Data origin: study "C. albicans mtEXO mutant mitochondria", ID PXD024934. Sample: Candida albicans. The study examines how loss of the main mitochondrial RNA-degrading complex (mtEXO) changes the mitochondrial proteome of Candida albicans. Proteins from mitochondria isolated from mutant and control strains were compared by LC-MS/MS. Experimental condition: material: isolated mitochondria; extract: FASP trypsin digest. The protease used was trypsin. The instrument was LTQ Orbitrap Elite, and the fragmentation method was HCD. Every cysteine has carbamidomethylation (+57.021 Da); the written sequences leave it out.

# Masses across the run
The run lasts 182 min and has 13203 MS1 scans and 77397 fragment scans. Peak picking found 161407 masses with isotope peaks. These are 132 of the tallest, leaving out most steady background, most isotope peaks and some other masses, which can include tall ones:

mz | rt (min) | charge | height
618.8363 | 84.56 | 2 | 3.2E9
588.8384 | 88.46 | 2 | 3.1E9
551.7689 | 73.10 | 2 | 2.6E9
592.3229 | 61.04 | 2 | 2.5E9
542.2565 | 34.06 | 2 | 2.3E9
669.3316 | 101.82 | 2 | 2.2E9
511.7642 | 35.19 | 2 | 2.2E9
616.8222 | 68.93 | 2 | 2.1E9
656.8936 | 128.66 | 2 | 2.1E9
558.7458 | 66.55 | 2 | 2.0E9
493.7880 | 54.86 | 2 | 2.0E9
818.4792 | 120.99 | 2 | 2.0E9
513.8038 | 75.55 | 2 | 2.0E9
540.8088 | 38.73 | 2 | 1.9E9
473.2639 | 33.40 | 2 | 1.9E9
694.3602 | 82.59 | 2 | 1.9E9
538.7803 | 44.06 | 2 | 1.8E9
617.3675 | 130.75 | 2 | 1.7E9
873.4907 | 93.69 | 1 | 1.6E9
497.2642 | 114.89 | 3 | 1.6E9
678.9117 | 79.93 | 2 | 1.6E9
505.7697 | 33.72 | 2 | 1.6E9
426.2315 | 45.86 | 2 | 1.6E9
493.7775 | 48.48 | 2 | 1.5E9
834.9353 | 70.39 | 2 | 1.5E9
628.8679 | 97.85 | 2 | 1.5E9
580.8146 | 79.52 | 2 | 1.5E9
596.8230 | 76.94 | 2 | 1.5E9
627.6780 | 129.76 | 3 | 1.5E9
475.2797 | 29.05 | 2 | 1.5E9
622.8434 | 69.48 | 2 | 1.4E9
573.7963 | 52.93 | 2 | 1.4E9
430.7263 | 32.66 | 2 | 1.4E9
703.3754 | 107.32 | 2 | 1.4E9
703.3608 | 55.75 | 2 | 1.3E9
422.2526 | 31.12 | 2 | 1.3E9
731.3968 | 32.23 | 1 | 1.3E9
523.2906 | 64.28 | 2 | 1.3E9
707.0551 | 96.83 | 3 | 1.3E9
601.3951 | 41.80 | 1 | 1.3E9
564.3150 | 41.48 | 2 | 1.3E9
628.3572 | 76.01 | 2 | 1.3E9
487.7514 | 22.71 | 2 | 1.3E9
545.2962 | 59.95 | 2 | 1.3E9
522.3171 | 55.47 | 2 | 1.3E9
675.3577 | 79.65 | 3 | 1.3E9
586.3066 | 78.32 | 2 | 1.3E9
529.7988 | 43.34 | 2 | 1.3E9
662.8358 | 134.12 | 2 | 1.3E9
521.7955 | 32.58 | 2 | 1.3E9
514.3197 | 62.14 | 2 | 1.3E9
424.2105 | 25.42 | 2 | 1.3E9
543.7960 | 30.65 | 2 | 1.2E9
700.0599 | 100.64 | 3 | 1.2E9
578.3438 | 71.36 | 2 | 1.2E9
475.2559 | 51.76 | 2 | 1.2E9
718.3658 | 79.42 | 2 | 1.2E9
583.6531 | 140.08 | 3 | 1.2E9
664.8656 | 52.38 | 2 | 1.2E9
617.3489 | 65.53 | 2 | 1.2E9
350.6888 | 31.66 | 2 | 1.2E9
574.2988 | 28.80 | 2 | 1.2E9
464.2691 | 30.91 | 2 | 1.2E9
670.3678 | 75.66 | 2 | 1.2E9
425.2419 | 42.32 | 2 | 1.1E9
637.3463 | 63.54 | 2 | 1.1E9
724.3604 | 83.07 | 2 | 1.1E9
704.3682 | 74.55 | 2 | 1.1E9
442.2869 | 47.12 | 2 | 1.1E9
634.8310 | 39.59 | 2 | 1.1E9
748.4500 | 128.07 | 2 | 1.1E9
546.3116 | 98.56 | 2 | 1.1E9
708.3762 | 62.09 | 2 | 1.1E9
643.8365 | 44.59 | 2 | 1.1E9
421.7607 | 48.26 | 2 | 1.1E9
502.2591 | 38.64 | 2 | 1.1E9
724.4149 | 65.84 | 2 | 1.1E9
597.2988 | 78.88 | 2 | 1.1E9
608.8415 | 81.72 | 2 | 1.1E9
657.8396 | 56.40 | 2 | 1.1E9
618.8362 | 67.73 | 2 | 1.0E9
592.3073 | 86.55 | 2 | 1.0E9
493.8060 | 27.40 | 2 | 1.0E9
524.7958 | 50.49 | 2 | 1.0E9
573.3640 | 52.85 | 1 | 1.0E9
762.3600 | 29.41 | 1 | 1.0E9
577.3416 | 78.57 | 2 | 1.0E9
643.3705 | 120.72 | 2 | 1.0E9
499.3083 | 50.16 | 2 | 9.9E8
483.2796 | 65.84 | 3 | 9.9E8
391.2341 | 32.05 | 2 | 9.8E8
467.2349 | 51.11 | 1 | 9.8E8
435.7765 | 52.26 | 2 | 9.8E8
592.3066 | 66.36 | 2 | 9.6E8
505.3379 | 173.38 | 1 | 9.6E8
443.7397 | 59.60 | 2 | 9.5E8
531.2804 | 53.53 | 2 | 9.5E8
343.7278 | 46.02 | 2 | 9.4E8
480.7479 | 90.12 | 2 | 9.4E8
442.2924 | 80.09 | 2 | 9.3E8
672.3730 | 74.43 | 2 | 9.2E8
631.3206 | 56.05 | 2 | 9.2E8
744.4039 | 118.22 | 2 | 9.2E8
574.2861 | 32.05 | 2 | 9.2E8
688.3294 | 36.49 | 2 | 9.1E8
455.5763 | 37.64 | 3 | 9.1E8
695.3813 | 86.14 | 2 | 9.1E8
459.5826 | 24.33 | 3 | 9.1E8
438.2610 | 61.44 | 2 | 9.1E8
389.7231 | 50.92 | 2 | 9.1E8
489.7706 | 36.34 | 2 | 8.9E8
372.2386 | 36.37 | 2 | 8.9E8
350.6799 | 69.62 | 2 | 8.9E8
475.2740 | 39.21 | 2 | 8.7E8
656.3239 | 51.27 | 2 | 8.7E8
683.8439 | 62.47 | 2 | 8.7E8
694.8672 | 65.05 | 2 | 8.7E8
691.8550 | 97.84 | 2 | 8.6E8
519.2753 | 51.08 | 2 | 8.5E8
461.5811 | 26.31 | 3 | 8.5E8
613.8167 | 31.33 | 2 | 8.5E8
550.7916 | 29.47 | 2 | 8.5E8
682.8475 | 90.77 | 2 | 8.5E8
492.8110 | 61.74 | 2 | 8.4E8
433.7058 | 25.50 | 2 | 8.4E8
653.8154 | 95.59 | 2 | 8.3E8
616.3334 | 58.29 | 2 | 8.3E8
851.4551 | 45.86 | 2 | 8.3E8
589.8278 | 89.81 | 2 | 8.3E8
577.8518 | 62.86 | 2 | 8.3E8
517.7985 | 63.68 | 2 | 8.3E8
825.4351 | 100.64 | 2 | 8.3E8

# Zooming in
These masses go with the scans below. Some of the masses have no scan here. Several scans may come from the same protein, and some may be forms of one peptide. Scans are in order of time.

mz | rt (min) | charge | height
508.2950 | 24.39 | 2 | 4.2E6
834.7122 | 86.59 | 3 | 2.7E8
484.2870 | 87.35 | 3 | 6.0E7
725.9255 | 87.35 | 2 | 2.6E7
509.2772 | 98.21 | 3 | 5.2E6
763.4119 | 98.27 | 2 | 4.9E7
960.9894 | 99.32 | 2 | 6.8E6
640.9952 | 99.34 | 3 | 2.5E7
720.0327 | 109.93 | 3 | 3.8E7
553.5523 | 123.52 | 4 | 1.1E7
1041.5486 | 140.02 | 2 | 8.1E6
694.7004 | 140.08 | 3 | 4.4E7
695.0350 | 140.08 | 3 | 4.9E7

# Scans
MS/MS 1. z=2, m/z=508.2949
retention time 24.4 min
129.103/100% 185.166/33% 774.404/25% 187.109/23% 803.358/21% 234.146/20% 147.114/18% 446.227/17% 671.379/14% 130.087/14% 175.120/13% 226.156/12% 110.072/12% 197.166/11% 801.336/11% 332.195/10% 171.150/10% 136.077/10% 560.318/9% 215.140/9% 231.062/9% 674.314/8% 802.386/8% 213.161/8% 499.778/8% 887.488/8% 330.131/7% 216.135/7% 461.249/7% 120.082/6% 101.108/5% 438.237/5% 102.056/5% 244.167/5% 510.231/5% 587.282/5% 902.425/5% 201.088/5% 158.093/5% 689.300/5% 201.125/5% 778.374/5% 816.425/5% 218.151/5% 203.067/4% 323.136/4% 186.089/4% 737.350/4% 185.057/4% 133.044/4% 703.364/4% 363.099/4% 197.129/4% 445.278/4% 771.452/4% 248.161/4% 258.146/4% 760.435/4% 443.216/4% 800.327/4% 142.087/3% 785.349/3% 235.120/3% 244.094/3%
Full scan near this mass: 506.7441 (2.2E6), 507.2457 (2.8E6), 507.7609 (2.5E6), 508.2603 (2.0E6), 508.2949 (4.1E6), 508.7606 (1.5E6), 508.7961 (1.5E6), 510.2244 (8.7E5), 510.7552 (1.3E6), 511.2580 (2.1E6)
Marked peaks: 101.108 (a1), 102.056 (immonium E), 129.103 (y1-H2O), 130.087 (y1-NH3), 147.114 (y1), 201.125 (y2-NH3), 218.151 (y2), 332.195 (y3), 445.278 (y4), 499.778 (precursor-NH3++), 703.364 (y6), 774.404 (y7), 887.488 (y8)
Peptide call: KIAEEINAK
Match probability: 99%
Protein: Eukaryotic translation initiation factor 3 subunit A (RPG1A, Q59PL9)

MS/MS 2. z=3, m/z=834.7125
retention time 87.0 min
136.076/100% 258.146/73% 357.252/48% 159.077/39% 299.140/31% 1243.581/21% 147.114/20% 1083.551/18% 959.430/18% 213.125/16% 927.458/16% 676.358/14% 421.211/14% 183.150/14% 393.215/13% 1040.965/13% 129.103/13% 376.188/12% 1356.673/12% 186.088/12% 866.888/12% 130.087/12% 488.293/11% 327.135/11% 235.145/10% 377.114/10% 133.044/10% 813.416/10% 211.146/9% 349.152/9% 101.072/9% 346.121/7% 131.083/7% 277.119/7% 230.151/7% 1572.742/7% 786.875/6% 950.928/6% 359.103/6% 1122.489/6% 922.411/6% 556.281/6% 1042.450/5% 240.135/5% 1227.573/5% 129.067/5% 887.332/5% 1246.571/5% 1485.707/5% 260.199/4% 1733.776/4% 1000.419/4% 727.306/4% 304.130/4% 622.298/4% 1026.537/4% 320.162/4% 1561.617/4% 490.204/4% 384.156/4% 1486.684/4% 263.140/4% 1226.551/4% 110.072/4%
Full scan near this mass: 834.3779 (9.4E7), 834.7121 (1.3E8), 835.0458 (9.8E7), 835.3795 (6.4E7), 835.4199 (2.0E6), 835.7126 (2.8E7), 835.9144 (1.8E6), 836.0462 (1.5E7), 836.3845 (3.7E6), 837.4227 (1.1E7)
Marked peaks: none made
Peptide call: unassigned
Seems to contain ions of: TGVYYGQCSELCGVNHGMMPIK/3 at m/z 834.38, with 147.114 (y1), 159.077 (b2), 258.146 (b3), 260.199 (y2), 357.252 (y3), 421.211 (b4), 488.293 (y4), 813.416 (y7), 927.458 (y8), 1243.581 (y11), 1485.707 (y13), 1572.742 (y14)

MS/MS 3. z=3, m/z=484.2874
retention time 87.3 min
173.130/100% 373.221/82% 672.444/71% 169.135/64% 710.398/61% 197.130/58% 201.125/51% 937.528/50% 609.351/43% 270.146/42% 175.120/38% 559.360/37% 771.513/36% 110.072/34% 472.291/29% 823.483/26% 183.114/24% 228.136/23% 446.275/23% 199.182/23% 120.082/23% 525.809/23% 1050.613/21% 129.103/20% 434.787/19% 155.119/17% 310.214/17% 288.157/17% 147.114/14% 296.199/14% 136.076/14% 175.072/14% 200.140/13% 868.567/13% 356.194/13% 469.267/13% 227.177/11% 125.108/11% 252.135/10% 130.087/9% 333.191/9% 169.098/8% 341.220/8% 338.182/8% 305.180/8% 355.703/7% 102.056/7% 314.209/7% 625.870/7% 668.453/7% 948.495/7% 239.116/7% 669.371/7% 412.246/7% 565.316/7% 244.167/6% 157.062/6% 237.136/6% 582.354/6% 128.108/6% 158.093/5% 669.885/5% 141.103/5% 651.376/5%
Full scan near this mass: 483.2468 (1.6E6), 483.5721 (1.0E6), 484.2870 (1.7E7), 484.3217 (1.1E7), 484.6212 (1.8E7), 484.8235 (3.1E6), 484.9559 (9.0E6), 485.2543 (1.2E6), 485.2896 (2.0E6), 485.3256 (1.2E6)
Marked peaks: 110.072 (immonium H), 157.062 (int. SS-H2O), 158.093 (y1-NH3), 173.130 (a2), 175.072 (int. SS), 175.120 (y1), 183.114 (b2-H2O), 199.182 (int. LL-CO), 201.125 (b2), 227.177 (int. LL), 228.136 (y4-NH3++), 237.136 (int. HV), 239.116 (int. TH), 270.146 (b3-H2O), 288.157 (b3), 305.180 (y5++), 314.209 (int. SLL), 338.182 (int. THV), 341.220 (int. LLN), 355.703 (y6++), 356.194 (y3-NH3), 373.221 (y3), 412.246 (y7++), 469.267 (y8++), 472.291 (y4), 525.809 (y9++), 582.354 (y10++), 609.351 (y5), 625.870 (y11++), 710.398 (y6), 823.483 (y7), 937.528 (y8), 1050.613 (y9)
Peptide call: LSSLLNLTHVPTR
Match probability: 99%
Protein: Eukaryotic translation initiation factor 3 subunit A (RPG1A, Q59PL9)
Apparently also in the isolation window: VPVLLLSAR/2 at m/z 484.32, with 197.130 (b2), 296.199 (b3), 333.191 (y3), 446.275 (y4), 559.360 (y5), 672.444 (y6), 771.513 (y7), 868.567 (y8)

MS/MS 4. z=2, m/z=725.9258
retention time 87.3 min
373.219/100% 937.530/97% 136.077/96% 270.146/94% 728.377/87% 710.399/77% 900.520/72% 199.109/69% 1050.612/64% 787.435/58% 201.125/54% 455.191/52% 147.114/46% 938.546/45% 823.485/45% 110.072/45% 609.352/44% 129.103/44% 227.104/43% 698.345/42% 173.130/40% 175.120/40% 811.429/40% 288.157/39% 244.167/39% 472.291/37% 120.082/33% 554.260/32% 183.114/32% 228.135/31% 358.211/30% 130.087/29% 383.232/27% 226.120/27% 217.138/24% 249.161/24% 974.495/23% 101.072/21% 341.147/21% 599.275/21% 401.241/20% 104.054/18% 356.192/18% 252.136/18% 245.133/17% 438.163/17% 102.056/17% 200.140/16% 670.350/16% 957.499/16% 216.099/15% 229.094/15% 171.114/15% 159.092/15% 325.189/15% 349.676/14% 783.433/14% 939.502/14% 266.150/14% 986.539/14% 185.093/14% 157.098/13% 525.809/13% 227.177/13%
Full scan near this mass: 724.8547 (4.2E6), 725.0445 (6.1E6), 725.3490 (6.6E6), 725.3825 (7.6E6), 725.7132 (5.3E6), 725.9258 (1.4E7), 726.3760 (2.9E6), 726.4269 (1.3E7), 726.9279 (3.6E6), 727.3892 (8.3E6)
The same neutral mass as scan 3, at another charge and at about the same time. Shared peaks include that scan's y3, y4, y5, y6, y7, y8, y9 and y9++.
Marked peaks: 110.072 (immonium H), 173.130 (a2), 175.120 (y1), 183.114 (b2-H2O), 201.125 (b2), 270.146 (b3-H2O), 288.157 (b3), 356.192 (y3-NH3), 373.219 (y3), 383.232 (b4-H2O), 401.241 (b4), 472.291 (y4), 525.809 (y9++), 609.352 (y5), 710.399 (y6), 823.485 (y7), 937.530 (y8), 1050.612 (y9)
Peptide call: LSSLLNLTHVPTR
Match probability: 99%
Protein: Eukaryotic translation initiation factor 3 subunit A (RPG1A, Q59PL9)

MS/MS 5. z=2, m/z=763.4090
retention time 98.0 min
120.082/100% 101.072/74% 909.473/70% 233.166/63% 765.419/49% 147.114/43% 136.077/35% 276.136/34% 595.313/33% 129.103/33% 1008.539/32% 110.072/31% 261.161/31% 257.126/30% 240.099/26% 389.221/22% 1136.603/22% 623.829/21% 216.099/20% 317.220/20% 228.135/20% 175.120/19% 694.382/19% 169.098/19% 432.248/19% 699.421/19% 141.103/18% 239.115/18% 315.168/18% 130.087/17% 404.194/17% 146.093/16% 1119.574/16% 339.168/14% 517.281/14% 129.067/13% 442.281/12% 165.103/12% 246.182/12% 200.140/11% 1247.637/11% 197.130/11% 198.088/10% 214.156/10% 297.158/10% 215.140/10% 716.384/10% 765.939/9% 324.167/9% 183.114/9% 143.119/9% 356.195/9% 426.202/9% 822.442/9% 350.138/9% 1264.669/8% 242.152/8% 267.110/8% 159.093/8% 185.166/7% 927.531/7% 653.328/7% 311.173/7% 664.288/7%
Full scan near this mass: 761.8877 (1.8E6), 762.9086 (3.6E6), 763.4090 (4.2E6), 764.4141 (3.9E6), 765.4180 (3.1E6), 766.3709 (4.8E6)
Marked peaks: 101.072 (immonium Q), 120.082 (immonium F), 129.103 (y1-H2O), 130.087 (y1-NH3), 136.077 (immonium Y), 147.114 (y1), 198.088 (int. SQ-H2O), 200.140 (int. QV-CO), 216.099 (int. SQ), 228.135 (int. QV), 233.166 (a2), 246.182 (y2), 257.126 (int. QQ), 261.161 (b2), 276.136 (int. FQ), 297.158 (int. QVS-H2O), 315.168 (int. QVS), 317.220 (y3), 350.138 (int. YDA), 356.195 (int. QQV), 389.221 (b3), 404.194 (int. FQQ), 432.248 (y4), 517.281 (b4), 595.313 (y5), 623.829 (y11-H2O++), 694.382 (y6), 822.442 (y7), 909.473 (y8), 1008.539 (y9), 1119.574 (y10-NH3), 1136.603 (y10), 1247.637 (y11-NH3), 1264.669 (y11)
Peptide call: IFQQVSQVYDAVK at M+1
Match probability: 99%
Protein: Eukaryotic translation initiation factor 3 subunit A (RPG1A, Q59PL9)

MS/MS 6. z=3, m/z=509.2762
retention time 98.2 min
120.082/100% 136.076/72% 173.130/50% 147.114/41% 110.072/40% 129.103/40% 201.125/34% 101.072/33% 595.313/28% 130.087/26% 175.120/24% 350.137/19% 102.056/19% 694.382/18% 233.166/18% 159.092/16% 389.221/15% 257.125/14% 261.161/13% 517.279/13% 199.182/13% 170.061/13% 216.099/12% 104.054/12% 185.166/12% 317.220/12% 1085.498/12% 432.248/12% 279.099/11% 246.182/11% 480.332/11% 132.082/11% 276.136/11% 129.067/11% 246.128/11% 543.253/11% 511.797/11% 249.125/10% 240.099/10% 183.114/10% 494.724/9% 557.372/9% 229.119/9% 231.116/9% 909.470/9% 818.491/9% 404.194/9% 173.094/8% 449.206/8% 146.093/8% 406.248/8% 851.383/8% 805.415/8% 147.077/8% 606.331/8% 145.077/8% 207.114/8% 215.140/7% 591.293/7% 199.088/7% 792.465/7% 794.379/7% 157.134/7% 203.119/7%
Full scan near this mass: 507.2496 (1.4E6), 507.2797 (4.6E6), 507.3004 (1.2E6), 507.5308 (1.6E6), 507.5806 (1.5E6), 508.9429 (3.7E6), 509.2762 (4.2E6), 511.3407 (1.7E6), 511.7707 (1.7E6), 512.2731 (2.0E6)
Marked peaks: 101.072 (immonium Q), 120.082 (immonium F), 129.103 (y1-H2O), 130.087 (y1-NH3), 136.076 (immonium Y), 147.114 (y1), 233.166 (a2), 246.182 (y2), 261.161 (b2), 317.220 (y3), 350.137 (int. YDA), 389.221 (b3), 404.194 (int. FQQ), 432.248 (y4), 449.206 (int. VYDA), 517.279 (b4), 595.313 (y5), 694.382 (y6), 805.415 (y7-NH3), 909.470 (y8)
Peptide call: IFQQVSQVYDAVK at M+1
Match probability: 99%
Protein: Eukaryotic translation initiation factor 3 subunit A (RPG1A, Q59PL9)

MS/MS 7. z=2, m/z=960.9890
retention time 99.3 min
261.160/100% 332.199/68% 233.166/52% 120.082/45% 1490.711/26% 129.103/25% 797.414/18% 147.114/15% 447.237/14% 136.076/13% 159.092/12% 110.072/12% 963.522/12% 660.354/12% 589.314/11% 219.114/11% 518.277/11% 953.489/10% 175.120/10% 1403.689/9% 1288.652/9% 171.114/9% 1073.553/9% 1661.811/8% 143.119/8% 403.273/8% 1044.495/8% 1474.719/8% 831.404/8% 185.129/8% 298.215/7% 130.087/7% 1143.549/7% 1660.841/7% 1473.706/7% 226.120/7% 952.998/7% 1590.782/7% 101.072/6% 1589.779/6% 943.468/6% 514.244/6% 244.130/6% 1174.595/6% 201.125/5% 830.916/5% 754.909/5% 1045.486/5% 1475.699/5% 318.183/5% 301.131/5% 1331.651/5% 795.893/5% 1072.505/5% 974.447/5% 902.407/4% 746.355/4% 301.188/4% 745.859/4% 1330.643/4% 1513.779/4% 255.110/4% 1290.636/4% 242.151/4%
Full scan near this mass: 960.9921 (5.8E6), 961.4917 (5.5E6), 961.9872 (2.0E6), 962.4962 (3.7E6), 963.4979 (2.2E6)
Marked peaks: 110.072 (immonium H), 120.082 (immonium F), 129.103 (y1-H2O), 130.087 (y1-NH3), 136.076 (immonium Y), 143.119 (int. AV-CO), 147.114 (y1), 159.092 (immonium W), 171.114 (int. AV), 219.114 (int. FA), 233.166 (a2), 244.130 (y2-NH3), 261.160 (b2), 301.131 (int. YH), 318.183 (int. FAV), 332.199 (b3), 447.237 (y3), 518.277 (y4), 589.314 (y5), 660.354 (y6), 745.859 (y13++), 746.355 (y13++ isotope), 797.414 (y7), 830.916 (b15++), 831.404 (b8-NH3), 1073.553 (y9), 1174.595 (y10), 1288.652 (y11), 1403.689 (b13), 1473.706 (y13-NH3), 1474.719 (b14), 1490.711 (y13), 1589.779 (y14), 1590.782 (y14 isotope), 1660.841 (b15)
Peptide call: IFAVSDNTLYHAAAWNK
Match probability: 99%
Protein: Eukaryotic translation initiation factor 3 subunit A (RPG1A, Q59PL9)

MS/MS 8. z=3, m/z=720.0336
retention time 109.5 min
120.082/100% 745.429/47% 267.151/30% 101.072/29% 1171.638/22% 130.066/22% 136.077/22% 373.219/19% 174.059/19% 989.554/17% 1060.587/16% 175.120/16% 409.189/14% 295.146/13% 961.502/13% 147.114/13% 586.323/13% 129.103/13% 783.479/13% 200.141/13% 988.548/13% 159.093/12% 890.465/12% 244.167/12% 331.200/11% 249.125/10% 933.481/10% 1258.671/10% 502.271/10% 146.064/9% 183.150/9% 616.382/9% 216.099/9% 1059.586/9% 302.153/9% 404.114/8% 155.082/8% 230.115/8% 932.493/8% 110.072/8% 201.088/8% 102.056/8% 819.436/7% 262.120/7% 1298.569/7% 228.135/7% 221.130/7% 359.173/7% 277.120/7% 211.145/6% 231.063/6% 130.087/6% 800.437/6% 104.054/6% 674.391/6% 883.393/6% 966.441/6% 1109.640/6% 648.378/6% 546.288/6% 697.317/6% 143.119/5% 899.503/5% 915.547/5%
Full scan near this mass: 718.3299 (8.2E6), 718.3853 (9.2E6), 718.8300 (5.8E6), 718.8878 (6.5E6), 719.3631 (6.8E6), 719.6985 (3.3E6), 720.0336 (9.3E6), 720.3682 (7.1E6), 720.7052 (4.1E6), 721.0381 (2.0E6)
Marked peaks: 101.072 (immonium Q), 102.056 (immonium E), 120.082 (immonium F), 136.077 (immonium Y), 175.120 (y1), 200.141 (y3-NH3++), 267.151 (a2), 295.146 (b2), 409.189 (b3), 586.323 (y10++), 674.391 (y5), 890.465 (y7), 961.502 (y8), 1171.638 (y10), 1258.671 (y11)
Peptide call: FFNLYSQSPLATDEELKR
Match probability: 90%
Protein: Eukaryotic translation initiation factor 3 subunit A (RPG1A, Q59PL9)
Apparently also in the isolation window: LESHETWTQEGIPGFLSPK/3 at m/z 719.36, with 147.114 (y1), 244.167 (y2), 331.200 (y3), 648.378 (y6), 697.317 (b6), 745.429 (y7), 1298.569 (b11)

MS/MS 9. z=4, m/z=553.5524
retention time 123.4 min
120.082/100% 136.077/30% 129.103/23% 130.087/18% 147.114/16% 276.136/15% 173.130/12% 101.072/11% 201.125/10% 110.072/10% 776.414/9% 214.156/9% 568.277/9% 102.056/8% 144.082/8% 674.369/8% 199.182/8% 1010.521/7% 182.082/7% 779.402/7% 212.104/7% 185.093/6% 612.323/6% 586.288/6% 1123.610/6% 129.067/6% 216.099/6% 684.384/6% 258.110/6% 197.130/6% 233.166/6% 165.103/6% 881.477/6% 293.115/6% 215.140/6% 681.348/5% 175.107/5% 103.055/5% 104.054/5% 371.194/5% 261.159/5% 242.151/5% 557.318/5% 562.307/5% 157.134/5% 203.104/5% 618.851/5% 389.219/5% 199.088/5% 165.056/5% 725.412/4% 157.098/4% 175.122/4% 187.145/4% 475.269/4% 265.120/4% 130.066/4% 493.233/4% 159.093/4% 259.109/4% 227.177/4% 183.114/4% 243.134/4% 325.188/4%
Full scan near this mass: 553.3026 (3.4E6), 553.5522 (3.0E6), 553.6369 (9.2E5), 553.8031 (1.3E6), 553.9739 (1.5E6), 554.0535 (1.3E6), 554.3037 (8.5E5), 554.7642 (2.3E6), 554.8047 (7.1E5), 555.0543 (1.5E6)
Marked peaks: 101.072 (a1), 102.056 (immonium E), 120.082 (immonium F), 129.103 (y1-H2O), 130.087 (y1-NH3), 147.114 (y1), 258.110 (b2), 371.194 (b3), 389.219 (int. QLF), 562.307 (y9++), 568.277 (b5-H2O), 586.288 (b5), 618.851 (y10++), 674.369 (y11-NH3++), 881.477 (y7), 1010.521 (y8), 1123.610 (y9)
Peptide call: QEISQLFQIIESDKEFKK at M+1
Match probability: 90%
Protein: Eukaryotic translation initiation factor 3 subunit A (RPG1A, Q59PL9)

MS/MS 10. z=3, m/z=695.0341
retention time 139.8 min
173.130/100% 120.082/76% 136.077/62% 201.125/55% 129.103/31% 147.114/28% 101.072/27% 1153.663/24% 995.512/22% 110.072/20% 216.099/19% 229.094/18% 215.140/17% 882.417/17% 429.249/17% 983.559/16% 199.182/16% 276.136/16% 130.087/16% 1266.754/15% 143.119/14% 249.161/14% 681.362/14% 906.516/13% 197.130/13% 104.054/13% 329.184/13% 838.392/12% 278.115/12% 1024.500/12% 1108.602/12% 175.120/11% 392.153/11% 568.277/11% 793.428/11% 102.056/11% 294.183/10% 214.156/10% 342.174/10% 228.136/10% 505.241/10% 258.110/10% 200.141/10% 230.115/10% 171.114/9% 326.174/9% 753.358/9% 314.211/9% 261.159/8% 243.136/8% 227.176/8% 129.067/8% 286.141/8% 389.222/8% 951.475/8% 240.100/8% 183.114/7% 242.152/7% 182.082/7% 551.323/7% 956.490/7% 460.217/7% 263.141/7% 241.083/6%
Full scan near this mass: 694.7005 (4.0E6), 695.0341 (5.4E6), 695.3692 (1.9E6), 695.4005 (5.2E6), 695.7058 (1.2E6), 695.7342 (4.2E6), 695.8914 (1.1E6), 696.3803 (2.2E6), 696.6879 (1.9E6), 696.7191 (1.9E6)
Marked peaks: 101.072 (a1), 102.056 (immonium E), 120.082 (immonium F), 129.103 (y1-H2O), 130.087 (y1-NH3), 147.114 (y1), 230.115 (a2), 240.100 (b2-H2O), 241.083 (b2-NH3), 258.110 (b2), 294.183 (y2), 329.184 (int. ISQ), 389.222 (int. QLF), 551.323 (y4), 568.277 (b5-H2O), 681.362 (b6-H2O), 956.490 (b8-H2O), 995.512 (y8), 1108.602 (y9)
Peptide call: QEISQLFQIIESDKEFK at M+1
Match probability: 90%
Protein: Eukaryotic translation initiation factor 3 subunit A (RPG1A, Q59PL9)

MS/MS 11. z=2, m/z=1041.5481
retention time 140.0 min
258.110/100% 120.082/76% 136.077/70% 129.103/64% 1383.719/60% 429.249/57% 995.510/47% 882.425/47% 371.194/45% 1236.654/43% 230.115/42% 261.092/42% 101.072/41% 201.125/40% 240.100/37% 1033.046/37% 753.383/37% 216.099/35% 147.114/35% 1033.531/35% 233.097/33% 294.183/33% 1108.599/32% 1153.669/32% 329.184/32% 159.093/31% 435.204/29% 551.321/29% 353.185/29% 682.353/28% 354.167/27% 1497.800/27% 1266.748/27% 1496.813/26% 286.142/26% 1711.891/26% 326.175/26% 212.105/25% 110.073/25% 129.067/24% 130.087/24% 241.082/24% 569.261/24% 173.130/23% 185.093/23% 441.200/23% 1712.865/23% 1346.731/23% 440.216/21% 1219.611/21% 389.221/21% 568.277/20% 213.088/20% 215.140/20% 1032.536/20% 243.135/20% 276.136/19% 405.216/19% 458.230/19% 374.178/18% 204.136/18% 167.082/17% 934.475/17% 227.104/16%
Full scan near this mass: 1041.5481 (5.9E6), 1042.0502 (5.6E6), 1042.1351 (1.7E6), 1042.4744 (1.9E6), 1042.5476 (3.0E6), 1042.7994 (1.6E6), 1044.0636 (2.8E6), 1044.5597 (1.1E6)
Marked peaks: 101.072 (a1), 120.082 (immonium F), 129.103 (y1-H2O), 130.087 (y1-NH3), 147.114 (y1), 173.130 (int. IS-CO), 201.125 (int. IS), 215.140 (int. EI-CO), 216.099 (int. SQ), 230.115 (a2), 240.100 (b2-H2O), 241.082 (b2-NH3), 243.135 (int. EI), 258.110 (b2), 276.136 (int. FQ), 294.183 (y2), 329.184 (int. ISQ), 353.185 (b3-H2O), 354.167 (b3-NH3), 371.194 (b3), 389.221 (int. QLF), 405.216 (y3-H2O), 440.216 (b4-H2O), 441.200 (b4-NH3), 458.230 (b4), 551.321 (y4), 568.277 (b5-H2O), 569.261 (b5-NH3), 753.383 (y6), 882.425 (y7), 995.510 (y8), 1032.536 (precursor-H2O++), 1033.046 (precursor-H2O++ isotope), 1108.599 (y9), 1236.654 (y10), 1383.719 (y11), 1496.813 (y12), 1711.891 (y14)
Peptide call: QEISQLFQIIESDKEFK
Match probability: 99%
Protein: Eukaryotic translation initiation factor 3 subunit A (RPG1A, Q59PL9)

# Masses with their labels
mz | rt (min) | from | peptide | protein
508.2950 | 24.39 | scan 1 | KIAEEINAK | RPG1A
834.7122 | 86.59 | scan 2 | unknown | -
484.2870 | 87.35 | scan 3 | LSSLLNLTHVPTR | RPG1A
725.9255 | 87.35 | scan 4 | LSSLLNLTHVPTR | RPG1A
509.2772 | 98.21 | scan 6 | IFQQVSQVYDAVK at M+1 | RPG1A
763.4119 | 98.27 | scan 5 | IFQQVSQVYDAVK at M+1 | RPG1A
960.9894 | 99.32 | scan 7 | IFAVSDNTLYHAAAWNK | RPG1A
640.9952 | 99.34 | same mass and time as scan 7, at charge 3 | IFAVSDNTLYHAAAWNK | RPG1A
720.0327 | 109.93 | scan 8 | FFNLYSQSPLATDEELKR | RPG1A
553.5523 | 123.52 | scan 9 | QEISQLFQIIESDKEFKK at M+1 | RPG1A
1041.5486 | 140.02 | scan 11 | QEISQLFQIIESDKEFK | RPG1A
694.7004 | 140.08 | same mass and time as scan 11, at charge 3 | QEISQLFQIIESDKEFK | RPG1A
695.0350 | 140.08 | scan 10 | QEISQLFQIIESDKEFK at M+1 | RPG1A

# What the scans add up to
- Scans 1, 3, 4, 5, 6, 7, 8, 9, 10 and 11: 7 peptides of Eukaryotic translation initiation factor 3 subunit A (RPG1A, Q59PL9). These scans cover residues 323-357, 387-399, 438-455, 468-480 and 688-696 of its 930 residues.